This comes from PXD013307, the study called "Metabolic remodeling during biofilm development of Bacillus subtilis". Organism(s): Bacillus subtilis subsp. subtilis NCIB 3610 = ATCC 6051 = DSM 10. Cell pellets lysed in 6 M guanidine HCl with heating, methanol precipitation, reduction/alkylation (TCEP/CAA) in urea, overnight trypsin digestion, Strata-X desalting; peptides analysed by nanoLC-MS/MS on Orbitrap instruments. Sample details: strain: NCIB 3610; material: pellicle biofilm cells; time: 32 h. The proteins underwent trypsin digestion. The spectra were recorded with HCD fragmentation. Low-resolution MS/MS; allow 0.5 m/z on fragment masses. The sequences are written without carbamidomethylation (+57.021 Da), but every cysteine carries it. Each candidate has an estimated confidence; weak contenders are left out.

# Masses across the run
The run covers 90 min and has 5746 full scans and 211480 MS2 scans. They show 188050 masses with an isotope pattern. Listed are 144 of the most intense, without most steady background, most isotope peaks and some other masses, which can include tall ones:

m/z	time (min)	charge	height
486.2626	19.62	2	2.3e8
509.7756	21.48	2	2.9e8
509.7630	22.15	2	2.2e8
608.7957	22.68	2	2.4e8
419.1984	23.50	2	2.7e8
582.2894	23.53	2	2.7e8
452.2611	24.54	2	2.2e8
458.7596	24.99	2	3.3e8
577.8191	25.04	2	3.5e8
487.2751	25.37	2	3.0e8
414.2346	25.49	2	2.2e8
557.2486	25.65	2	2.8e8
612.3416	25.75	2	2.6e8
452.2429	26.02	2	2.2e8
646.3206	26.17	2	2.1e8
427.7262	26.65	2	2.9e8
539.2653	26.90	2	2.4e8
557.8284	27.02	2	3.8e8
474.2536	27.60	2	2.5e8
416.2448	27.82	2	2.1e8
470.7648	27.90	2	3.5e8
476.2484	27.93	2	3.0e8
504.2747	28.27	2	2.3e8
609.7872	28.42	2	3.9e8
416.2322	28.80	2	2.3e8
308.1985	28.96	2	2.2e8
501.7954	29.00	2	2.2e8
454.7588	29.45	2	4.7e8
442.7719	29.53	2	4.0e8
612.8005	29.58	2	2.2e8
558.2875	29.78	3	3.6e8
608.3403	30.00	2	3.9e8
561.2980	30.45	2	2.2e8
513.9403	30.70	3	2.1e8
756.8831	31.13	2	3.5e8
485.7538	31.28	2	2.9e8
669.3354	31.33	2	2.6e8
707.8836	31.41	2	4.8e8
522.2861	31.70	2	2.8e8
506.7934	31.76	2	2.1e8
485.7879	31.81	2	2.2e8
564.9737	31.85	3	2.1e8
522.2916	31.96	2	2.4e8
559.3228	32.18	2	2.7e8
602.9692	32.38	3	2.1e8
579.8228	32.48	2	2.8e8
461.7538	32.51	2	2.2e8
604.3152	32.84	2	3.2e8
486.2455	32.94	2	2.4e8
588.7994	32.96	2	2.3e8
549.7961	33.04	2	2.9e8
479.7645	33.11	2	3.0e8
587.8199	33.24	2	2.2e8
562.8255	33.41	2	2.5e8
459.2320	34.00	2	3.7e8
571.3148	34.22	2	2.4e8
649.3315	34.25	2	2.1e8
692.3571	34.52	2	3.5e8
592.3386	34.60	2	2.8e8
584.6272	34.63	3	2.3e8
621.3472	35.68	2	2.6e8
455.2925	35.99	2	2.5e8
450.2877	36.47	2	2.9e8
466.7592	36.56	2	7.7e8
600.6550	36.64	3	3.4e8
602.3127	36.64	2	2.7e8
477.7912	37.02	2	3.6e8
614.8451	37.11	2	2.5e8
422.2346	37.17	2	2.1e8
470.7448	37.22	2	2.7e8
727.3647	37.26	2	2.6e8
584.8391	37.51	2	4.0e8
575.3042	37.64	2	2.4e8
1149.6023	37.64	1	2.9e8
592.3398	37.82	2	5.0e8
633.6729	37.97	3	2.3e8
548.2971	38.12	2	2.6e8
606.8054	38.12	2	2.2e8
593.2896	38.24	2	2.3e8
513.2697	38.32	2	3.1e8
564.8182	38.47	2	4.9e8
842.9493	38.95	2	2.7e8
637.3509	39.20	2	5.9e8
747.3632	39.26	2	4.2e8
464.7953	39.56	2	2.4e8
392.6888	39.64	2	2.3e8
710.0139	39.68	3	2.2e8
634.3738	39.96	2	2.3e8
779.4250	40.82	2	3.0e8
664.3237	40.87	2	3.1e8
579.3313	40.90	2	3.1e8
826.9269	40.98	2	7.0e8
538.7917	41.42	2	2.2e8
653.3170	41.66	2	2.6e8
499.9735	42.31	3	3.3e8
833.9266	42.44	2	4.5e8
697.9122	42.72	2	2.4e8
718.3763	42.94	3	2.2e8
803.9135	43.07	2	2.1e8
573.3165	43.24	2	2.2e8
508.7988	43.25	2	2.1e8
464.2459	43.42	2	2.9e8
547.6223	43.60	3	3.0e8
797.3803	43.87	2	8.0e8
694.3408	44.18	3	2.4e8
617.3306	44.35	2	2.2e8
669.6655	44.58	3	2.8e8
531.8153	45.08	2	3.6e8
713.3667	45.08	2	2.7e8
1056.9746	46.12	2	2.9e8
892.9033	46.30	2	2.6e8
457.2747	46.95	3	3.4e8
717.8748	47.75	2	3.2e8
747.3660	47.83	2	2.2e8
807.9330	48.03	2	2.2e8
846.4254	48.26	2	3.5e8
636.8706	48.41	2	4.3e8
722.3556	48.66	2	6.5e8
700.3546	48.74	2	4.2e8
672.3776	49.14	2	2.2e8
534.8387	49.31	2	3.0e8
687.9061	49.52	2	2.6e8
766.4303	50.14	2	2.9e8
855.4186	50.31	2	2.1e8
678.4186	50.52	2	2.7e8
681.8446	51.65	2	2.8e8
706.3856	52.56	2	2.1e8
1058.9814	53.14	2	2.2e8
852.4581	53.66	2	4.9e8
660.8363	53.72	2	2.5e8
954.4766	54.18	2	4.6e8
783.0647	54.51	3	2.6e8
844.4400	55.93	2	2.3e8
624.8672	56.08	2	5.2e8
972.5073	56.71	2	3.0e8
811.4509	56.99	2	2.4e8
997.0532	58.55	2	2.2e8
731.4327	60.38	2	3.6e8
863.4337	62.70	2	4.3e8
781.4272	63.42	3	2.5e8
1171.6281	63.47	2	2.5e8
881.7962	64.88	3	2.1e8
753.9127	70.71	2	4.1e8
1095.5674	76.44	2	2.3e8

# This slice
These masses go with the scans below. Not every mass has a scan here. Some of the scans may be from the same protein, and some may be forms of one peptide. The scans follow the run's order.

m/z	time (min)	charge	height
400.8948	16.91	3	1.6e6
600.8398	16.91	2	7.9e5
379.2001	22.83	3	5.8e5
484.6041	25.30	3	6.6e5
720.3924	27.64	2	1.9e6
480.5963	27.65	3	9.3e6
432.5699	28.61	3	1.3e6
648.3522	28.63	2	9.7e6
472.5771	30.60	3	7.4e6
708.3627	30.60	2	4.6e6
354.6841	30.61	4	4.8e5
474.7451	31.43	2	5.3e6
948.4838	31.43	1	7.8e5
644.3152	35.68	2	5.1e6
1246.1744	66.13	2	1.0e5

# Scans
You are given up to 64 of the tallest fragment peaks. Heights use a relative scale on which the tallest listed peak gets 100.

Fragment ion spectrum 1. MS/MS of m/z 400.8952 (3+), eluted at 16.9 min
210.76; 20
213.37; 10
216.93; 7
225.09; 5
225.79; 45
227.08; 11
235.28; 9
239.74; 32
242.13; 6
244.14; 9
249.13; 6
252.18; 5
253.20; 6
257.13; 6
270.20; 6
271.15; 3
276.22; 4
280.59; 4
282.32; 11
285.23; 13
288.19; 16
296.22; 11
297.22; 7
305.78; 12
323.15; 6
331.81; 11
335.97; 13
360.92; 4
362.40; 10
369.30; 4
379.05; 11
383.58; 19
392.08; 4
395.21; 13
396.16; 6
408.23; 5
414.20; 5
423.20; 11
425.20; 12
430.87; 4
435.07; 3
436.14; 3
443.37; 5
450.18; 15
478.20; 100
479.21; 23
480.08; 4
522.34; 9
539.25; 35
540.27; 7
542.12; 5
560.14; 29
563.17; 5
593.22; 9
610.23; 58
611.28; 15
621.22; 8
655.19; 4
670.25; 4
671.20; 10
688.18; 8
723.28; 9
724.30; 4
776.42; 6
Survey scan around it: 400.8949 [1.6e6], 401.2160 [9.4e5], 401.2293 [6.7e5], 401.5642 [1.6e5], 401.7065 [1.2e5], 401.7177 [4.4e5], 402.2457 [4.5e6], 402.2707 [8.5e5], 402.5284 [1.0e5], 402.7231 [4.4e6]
Labelled peaks:
288.19 → y2 +LR
425.20 → y3 +H
539.25 → y4 +N
610.23 → y5 +A
305.78 → y5^2
723.28 → y6 +I
362.40 → y6^2
430.87 → y7^2 +H
244.14 → b2 +SR
478.20 → b4 +PH
239.74 → b4^2
296.22 → b5^2 +I
331.81 → b6^2 +A
776.42 → b7 +N
408.23 → y3-NH3
227.08 → b2-NH3
450.18 → a4
540.27 → y4 13C
611.28 → y5 13C
724.30 → y6 13C
What it could be:
  SRPHIANHLR | high
Source protein: Stage 0 sporulation protein J (spo0J, P26497)

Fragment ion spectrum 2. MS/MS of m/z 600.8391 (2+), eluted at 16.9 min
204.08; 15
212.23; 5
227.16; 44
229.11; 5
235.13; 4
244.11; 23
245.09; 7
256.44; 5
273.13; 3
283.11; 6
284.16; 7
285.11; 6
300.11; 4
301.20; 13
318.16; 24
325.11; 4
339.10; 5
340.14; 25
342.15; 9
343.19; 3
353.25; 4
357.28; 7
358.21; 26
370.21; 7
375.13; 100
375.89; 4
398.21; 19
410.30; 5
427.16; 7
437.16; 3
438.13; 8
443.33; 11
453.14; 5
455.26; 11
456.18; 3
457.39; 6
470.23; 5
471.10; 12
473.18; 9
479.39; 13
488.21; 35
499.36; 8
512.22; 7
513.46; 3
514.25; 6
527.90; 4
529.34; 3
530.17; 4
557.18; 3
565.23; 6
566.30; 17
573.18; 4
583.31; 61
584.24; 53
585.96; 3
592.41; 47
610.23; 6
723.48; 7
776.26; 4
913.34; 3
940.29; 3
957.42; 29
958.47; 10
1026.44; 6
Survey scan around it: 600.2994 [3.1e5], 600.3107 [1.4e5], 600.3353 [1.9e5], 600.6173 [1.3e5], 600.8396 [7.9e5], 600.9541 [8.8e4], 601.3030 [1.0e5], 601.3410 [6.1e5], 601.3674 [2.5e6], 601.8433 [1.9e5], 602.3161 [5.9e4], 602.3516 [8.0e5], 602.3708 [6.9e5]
Same neutral mass as scan 1, at another charge and at about the same time. The peaks in common include scan 1's b2, y5 and y6.
Labelled peaks:
610.23 → y5
723.48 → y6 +I
957.42 → y8 +PH
479.39 → y8^2
244.11 → b2 +SR
913.34 → b8
1026.44 → b9 +L
227.16 → b2-NH3
573.18 → b5-H2O
958.47 → y8 13C
What it could be:
  SRPHIANHLR | high
Source protein: Stage 0 sporulation protein J (spo0J, P26497)

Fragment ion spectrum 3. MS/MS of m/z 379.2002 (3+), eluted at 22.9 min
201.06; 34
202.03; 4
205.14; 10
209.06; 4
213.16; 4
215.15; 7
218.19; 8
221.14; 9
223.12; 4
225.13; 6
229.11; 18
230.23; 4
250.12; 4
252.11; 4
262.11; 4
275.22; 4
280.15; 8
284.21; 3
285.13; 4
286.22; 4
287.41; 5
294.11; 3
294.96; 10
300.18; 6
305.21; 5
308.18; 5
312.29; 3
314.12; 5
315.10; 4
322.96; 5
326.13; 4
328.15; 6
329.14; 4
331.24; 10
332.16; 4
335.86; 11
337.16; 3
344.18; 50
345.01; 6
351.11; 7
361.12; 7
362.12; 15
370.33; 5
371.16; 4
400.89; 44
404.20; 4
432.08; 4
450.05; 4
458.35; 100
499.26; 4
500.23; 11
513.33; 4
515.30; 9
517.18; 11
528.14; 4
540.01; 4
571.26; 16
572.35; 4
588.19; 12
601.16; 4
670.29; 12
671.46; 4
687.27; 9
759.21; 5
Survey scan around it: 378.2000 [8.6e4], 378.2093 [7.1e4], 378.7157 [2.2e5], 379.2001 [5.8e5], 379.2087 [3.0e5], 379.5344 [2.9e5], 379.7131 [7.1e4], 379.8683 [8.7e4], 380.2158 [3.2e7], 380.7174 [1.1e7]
Labelled peaks:
331.24 → y2 +RR
517.18 → y4 +GE
588.19 → y5 +A
294.96 → y5^2
687.27 → y6 +V
344.18 → y6^2
400.89 → y7^2 +I
458.35 → y8^2 +D
221.14 → b2 +GY
500.23 → y4-NH3
571.26 → y5-NH3
670.29 → y6-NH3
335.86 → b3 or y6-NH3^2
572.35 → y5-NH3 13C
671.46 → y6-NH3 13C
What it could be:
  GYDIVAGERR | high
Source protein: Stage 0 sporulation protein J (spo0J, P26497)

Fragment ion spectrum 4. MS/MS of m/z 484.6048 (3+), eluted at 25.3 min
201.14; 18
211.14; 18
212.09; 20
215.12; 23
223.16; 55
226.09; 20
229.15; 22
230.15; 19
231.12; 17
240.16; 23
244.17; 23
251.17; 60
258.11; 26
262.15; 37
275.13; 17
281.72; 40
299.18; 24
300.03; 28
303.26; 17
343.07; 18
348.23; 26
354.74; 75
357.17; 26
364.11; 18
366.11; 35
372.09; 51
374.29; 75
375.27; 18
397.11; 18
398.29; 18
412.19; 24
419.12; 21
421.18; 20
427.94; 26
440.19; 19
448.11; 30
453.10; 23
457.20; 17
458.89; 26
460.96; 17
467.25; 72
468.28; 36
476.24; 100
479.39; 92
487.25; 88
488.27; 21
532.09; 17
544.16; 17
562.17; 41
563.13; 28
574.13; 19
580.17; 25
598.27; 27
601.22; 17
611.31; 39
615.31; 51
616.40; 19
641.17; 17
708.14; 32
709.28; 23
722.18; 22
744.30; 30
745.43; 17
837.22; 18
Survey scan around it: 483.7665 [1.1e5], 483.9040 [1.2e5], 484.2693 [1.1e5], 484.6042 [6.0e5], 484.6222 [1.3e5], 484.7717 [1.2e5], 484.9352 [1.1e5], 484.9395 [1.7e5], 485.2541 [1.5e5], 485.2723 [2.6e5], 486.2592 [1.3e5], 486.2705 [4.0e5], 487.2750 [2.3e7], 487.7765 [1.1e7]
Labelled peaks:
303.26 → y2 +KR
374.29 → y3 +A
487.25 → y4 +L
615.31 → y5 +Q
744.30 → y6 +E
601.22 → y10^2
251.17 → b2 +HL
366.11 → b3 +D
479.39 → b4 +L
240.16 → b4^2
580.17 → b5 +T
708.14 → b6 +Q
354.74 → b6^2
837.22 → b7 +E
419.12 → b7^2
598.27 → y5-NH3
223.16 → a2
375.27 → y3 13C
488.27 → y4 13C
616.40 → y5 13C
745.43 → y6 13C
What it could be:
  HLDLTQEQLAKR | high
Source protein: Stage 0 sporulation protein J (spo0J, P26497)

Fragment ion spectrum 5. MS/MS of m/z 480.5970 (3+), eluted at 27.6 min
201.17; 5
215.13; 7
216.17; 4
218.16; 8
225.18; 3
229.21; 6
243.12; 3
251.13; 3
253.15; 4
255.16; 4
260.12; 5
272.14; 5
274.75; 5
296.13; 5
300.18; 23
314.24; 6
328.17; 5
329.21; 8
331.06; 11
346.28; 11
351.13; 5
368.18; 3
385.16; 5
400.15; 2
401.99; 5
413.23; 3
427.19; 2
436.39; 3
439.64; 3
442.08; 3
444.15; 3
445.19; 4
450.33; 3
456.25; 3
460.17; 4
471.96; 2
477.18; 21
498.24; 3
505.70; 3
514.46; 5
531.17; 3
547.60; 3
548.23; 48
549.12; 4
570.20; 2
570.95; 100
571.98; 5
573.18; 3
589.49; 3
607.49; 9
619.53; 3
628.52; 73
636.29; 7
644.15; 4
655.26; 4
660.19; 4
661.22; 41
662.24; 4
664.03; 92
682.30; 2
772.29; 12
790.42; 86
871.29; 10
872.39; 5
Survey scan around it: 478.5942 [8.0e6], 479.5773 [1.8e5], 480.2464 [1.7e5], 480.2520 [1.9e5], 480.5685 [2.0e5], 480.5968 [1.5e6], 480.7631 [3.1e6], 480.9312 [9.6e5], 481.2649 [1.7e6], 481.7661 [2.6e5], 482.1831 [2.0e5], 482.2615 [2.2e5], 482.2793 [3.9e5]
Labelled peaks:
400.15 → y3 +QPR
331.06 → y5^2 +PY
871.29 → y7 +PN
570.95 → y9^2 +LR
628.52 → y10^2 +D
664.03 → y11^2 +A
300.18 → b3 +IAD
413.23 → b4 +L
872.39 → y7 13C
What it could be:
  IADLRPNPYQPR | high
Source protein: Stage 0 sporulation protein J (spo0J, P26497)

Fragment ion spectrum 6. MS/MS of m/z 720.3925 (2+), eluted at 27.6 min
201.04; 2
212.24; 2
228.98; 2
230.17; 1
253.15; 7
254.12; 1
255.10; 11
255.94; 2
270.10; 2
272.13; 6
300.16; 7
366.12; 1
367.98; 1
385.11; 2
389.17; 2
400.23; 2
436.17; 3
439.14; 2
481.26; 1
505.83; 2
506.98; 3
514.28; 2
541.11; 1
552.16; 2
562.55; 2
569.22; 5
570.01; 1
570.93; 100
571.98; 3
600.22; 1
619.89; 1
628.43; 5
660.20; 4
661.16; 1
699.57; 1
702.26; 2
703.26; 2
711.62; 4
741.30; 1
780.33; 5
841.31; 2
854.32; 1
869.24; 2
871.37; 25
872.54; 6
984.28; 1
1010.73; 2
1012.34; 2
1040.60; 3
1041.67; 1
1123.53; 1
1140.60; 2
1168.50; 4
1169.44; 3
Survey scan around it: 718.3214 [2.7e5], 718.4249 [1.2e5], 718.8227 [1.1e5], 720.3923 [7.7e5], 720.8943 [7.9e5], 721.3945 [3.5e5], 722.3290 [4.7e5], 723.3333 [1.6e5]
The same neutral mass as scan 5, at another charge and at about the same time. Recurring here: scan 5's b3, y3, y7, y9^2 and y10^2.
Labelled peaks:
400.23 → y3 +QPR
660.20 → y5 +PY
871.37 → y7 +PN
436.17 → y7^2
570.93 → y9^2 +LR
628.43 → y10^2 +D
300.16 → b3 +IAD
569.22 → b5 +LR
780.33 → b7 +PN
439.14 → b8^2 +P
1040.60 → b9 +Y
1168.50 → b10 +Q
255.10 → y2-NH3
552.16 → b5-NH3
385.11 → a4
661.16 → y5 13C
872.54 → y7 13C
1041.67 → b9 13C
1169.44 → b10 13C
What it could be:
  IADLRPNPYQPR | high
Source protein: Stage 0 sporulation protein J (spo0J, P26497)

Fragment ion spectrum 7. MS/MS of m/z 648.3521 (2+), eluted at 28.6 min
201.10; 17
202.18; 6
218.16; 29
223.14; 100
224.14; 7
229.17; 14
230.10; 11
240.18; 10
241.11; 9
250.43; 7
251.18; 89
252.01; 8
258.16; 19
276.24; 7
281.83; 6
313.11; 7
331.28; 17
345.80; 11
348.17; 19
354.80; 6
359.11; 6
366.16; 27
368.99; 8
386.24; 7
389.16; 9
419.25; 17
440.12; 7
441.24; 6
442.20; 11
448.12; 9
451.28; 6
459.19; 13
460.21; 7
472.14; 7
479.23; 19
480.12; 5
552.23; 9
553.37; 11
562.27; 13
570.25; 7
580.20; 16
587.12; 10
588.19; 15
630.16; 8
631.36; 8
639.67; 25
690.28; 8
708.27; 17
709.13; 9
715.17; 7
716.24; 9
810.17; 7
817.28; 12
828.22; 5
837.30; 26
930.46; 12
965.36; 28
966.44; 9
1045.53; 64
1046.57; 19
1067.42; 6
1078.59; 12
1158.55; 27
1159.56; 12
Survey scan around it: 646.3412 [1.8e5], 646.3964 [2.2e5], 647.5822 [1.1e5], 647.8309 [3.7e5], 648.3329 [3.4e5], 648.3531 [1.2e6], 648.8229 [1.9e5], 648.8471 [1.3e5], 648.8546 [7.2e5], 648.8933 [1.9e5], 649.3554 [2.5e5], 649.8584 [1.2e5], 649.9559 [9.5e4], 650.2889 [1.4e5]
Compared with scan 4, this peptide measures about 156.10 Da lighter. Recurring here: that scan's b2, b3, b4, b5, b6, b6^2, b7 and b7^2. Moved by the same mass: that scan's y3 to 218.16 (y2 here), y4 to 331.28 (y3 here), y5 to 459.19 (y4 here), y6 to 588.19 (y5 here).
Labelled peaks:
218.16 → y2 +AK
331.28 → y3 +L
459.19 → y4 +Q
588.19 → y5 +E
716.24 → y6 +Q
359.11 → y6^2
817.28 → y7 +T
930.46 → y8 +L
1045.53 → y9 +D
1158.55 → y10 +L
251.18 → b2 +HL
366.16 → b3 +D
479.23 → b4 +L
580.20 → b5 +T
708.27 → b6 +Q
354.80 → b6^2
837.30 → b7 +E
419.25 → b7^2
965.36 → b8 +Q
1078.59 → b9 +L
201.10 → y2-NH3
313.11 → y3-H2O
442.20 → y4-NH3
570.25 → y5-H2O
348.17 → b3-H2O
562.27 → b5-H2O
690.28 → b6-H2O
223.14 → a2
451.28 → a4
552.23 → a5
480.12 → b4 13C
709.13 → b6 13C
966.44 → b8 13C
1046.57 → y9 13C
1159.56 → y10 13C
What it could be:
  HLDLTQEQLAK | high
Source protein: Stage 0 sporulation protein J (spo0J, P26497)

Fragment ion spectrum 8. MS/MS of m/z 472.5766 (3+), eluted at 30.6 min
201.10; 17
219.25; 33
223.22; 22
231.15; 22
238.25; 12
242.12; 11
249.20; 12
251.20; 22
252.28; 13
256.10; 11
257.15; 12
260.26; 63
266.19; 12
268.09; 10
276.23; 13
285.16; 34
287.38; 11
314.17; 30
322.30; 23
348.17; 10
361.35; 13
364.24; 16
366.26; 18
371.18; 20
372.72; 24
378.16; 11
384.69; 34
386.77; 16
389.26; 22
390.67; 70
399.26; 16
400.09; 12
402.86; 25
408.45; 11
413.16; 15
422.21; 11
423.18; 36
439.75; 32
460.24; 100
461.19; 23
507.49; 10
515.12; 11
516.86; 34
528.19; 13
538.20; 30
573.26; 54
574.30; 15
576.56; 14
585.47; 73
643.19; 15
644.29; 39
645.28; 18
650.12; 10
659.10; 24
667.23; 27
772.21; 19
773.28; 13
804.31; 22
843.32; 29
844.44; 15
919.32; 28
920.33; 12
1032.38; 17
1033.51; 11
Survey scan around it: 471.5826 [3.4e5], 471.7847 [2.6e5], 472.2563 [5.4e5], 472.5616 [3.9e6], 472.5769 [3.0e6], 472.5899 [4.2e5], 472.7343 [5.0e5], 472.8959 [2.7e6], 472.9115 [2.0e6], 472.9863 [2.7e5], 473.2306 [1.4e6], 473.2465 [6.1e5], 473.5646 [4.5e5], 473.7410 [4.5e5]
Labelled peaks:
260.26 → y2 +LK
389.26 → y3 +E
460.24 → y4 +A
573.26 → y5 +L
287.38 → y5^2
266.19 → b2 +KH
413.16 → b3 +F
528.19 → b4 +D
643.19 → b5 +D
322.30 → b5^2
772.21 → b6 +E
386.77 → b6^2
843.32 → b7 +A
422.21 → b7^2
242.12 → y2-H2O
371.18 → y3-H2O
249.20 → b2-NH3
644.29 → y6 or y11^2
461.19 → y4 13C
574.30 → y5 13C
844.44 → b7 13C
What it could be:
  KHFDDEALAELK | high
Source protein: Stage 0 sporulation protein J (spo0J, P26497)

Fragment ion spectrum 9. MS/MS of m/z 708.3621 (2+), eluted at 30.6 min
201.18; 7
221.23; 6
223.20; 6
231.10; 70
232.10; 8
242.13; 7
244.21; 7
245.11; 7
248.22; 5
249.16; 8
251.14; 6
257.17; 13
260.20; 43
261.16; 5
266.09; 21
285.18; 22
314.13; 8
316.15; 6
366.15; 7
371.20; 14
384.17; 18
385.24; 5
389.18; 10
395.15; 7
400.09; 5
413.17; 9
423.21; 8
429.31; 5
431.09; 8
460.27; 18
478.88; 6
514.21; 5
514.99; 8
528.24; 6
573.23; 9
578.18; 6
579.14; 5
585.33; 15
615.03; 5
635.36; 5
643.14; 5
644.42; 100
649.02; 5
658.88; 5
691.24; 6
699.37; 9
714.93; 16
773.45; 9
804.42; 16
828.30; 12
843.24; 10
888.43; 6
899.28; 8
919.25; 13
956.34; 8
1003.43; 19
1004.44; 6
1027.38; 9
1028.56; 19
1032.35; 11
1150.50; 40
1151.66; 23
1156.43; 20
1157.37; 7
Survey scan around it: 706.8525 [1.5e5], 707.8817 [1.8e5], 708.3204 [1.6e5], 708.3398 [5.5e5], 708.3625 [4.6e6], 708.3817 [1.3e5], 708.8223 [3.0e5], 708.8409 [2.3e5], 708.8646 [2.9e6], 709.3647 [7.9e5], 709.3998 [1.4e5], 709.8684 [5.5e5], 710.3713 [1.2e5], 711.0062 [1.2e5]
The same neutral mass as scan 8, at another charge and at about the same time. Shared peaks include that scan's b3, b4, b5, b7, y2, y3, y4 and y5.
Labelled peaks:
260.20 → y2 +LK
389.18 → y3 +E
460.27 → y4 +A
573.23 → y5 +L
644.42 → y6 +A
773.45 → y7 +E
888.43 → y8 +D
1003.43 → y9 +D
1150.50 → y10 +F
266.09 → b2 +KH
413.17 → b3 +F
528.24 → b4 +D
643.14 → b5 +D
843.24 → b7 +EA
956.34 → b8 +L
1027.38 → b9 +A
1156.43 → b10 +E
242.13 → y2-H2O
371.20 → y3-H2O
248.22 → b2-H2O
249.16 → b2-NH3
395.15 → b3-H2O
699.37 → precursor-H2O^2
1004.44 → y9 13C
1151.66 → y10 13C
1157.37 → b10 13C
What it could be:
  KHFDDEALAELK | high
Source protein: Stage 0 sporulation protein J (spo0J, P26497)

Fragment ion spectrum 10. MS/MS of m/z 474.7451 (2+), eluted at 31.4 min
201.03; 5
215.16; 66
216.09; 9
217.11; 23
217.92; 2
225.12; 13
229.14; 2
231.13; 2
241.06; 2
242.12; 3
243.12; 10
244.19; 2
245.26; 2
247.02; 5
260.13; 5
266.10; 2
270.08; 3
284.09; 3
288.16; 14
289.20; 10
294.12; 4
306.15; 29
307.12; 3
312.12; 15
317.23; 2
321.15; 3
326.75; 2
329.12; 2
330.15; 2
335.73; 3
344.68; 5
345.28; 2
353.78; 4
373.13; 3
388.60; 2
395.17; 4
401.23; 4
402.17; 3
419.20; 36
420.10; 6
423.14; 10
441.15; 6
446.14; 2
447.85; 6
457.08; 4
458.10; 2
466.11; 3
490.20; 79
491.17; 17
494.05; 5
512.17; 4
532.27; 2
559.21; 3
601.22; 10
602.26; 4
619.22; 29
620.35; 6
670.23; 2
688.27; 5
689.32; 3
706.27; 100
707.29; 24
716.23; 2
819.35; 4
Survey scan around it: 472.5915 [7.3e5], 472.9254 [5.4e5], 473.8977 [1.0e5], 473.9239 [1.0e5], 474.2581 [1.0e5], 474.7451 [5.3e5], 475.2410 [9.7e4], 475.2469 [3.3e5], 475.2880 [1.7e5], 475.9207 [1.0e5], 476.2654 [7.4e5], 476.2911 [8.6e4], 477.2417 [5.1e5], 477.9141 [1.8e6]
Labelled peaks:
306.15 → y2 +MR
419.20 → y3 +L
490.20 → y4 +A
619.22 → y5 +E
706.27 → y6 +S
819.35 → y7 +L
243.12 → b2 +EL
330.15 → b3 +S
288.16 → y2-H2O
601.22 → y5-H2O
688.27 → y6-H2O
225.12 → b2-H2O
312.12 → b3-H2O
441.15 → b4-H2O
512.17 → b5-H2O
215.16 → a2
420.10 → y3 13C
491.17 → y4 13C
620.35 → y5 13C
707.29 → y6 13C
What it could be:
  ELSEALMR | high
Source protein: Stage 0 sporulation protein J (spo0J, P26497)

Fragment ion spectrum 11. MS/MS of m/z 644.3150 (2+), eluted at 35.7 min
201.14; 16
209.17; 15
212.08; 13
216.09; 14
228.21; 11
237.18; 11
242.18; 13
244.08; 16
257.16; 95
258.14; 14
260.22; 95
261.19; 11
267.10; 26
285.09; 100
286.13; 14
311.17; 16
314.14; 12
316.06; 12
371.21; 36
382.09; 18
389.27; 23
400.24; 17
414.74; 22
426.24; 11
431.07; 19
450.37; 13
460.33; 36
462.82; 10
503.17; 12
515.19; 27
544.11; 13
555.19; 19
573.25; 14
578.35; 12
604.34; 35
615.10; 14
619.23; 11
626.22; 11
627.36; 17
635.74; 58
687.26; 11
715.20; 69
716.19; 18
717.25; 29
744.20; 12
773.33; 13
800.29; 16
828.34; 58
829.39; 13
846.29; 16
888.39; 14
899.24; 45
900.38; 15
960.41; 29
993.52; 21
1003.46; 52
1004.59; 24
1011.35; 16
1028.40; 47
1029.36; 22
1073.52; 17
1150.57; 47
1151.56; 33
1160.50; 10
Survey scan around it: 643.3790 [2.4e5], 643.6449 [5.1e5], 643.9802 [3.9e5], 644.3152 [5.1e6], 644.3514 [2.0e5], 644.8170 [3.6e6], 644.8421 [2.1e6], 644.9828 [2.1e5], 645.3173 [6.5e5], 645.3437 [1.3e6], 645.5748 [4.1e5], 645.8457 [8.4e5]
Against scan 8, this peptide measures about 128.09 Da lighter. Recurring here: scan 8's y2, y3, y4 and y5. Moved by the same mass: that scan's b3 to 285.09 (b2 here), b4 to 400.24 (b3 here), b5 to 515.19 (b4 here), b7 to 715.20 (b6 here).
Labelled peaks:
260.22 → y2 +LK
389.27 → y3 +E
460.33 → y4 +A
573.25 → y5 +L
773.33 → y7 +EA
888.39 → y8 +D
1003.46 → y9 +D
1150.57 → y10 +F
285.09 → b2 +HF
400.24 → b3 +D
515.19 → b4 +D
715.20 → b6 +EA
828.34 → b7 +L
899.24 → b8 +A
450.37 → b8^2
1028.40 → b9 +E
242.18 → y2-H2O
371.21 → y3-H2O
627.36 → y6-NH3
267.10 → b2-H2O
382.09 → b3-H2O
626.22 → b5-H2O
257.16 → a2
687.26 → a6
635.74 → precursor-H2O^2
716.19 → b6 13C
829.39 → b7 13C
900.38 → b8 13C
1004.59 → y9 13C
1029.36 → b9 13C
1151.56 → y10 13C
What it could be:
  HFDDEALAELK | high
Source protein: Stage 0 sporulation protein J (spo0J, P26497)

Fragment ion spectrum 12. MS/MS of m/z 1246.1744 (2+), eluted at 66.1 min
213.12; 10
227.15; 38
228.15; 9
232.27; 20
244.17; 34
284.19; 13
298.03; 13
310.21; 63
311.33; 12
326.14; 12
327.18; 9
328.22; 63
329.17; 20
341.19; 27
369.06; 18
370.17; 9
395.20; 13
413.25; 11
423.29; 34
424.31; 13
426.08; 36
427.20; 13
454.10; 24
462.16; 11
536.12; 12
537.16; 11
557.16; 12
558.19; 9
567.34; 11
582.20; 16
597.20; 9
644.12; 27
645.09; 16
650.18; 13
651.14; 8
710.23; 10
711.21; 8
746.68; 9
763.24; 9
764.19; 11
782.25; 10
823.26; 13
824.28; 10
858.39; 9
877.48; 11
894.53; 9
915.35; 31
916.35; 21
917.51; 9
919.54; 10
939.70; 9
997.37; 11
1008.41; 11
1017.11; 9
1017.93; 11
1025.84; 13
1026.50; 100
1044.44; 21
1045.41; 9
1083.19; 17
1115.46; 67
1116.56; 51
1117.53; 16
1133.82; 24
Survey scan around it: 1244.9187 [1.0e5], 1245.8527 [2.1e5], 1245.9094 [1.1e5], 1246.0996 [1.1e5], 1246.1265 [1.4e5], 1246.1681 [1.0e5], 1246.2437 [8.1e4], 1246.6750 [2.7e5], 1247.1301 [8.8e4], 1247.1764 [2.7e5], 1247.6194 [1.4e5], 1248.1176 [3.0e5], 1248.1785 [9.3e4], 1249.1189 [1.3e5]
Labelled peaks:
232.27 → y2 +GR
369.06 → y3 +H
426.08 → y4 +G
557.16 → y5 +M
644.12 → y6 +S
858.39 → y8 +TL
915.35 → y9 +G
1044.44 → y10 +E
1115.46 → y11 +A
227.15 → b2 +LL
328.22 → b3 +T
894.53 → b8
310.21 → b3-H2O
423.29 → b4-H2O
763.24 → b7-H2O
877.48 → b8-NH3
413.25 → a4
1026.50 → y19^2 or y10-H2O
424.31 → b4-H2O 13C
427.20 → y4 13C
916.35 → y9 13C
1045.41 → y10 13C
1116.56 → y11 13C
What it could be:
  LLTLPENIQQLIAEGTLSMGHGR | high
Source protein: Stage 0 sporulation protein J (spo0J, P26497)

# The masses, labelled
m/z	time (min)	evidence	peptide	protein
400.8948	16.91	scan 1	SRPHIANHLR	spo0J
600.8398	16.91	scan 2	SRPHIANHLR	spo0J
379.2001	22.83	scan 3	GYDIVAGERR	spo0J
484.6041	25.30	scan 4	HLDLTQEQLAKR	spo0J
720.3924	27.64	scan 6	IADLRPNPYQPR	spo0J
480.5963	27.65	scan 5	IADLRPNPYQPR	spo0J
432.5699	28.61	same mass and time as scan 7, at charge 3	HLDLTQEQLAK	spo0J
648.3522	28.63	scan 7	HLDLTQEQLAK	spo0J
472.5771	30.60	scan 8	KHFDDEALAELK	spo0J
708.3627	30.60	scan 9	KHFDDEALAELK	spo0J
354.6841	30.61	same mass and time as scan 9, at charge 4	KHFDDEALAELK	spo0J
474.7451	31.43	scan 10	ELSEALMR	spo0J
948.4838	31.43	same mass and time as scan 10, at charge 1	ELSEALMR	spo0J
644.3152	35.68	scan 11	HFDDEALAELK	spo0J
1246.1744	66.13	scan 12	LLTLPENIQQLIAEGTLSMGHGR	spo0J

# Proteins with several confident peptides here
- Scans 1, 2, 3, 4, 5, 6, 7, 8, 9, 10, 11 and 12: 9 peptides of Stage 0 sporulation protein J (spo0J, P26497). These scans cover residues 28-51, 71-80, 98-105, 133-144 and 148-180 of its 282 residues.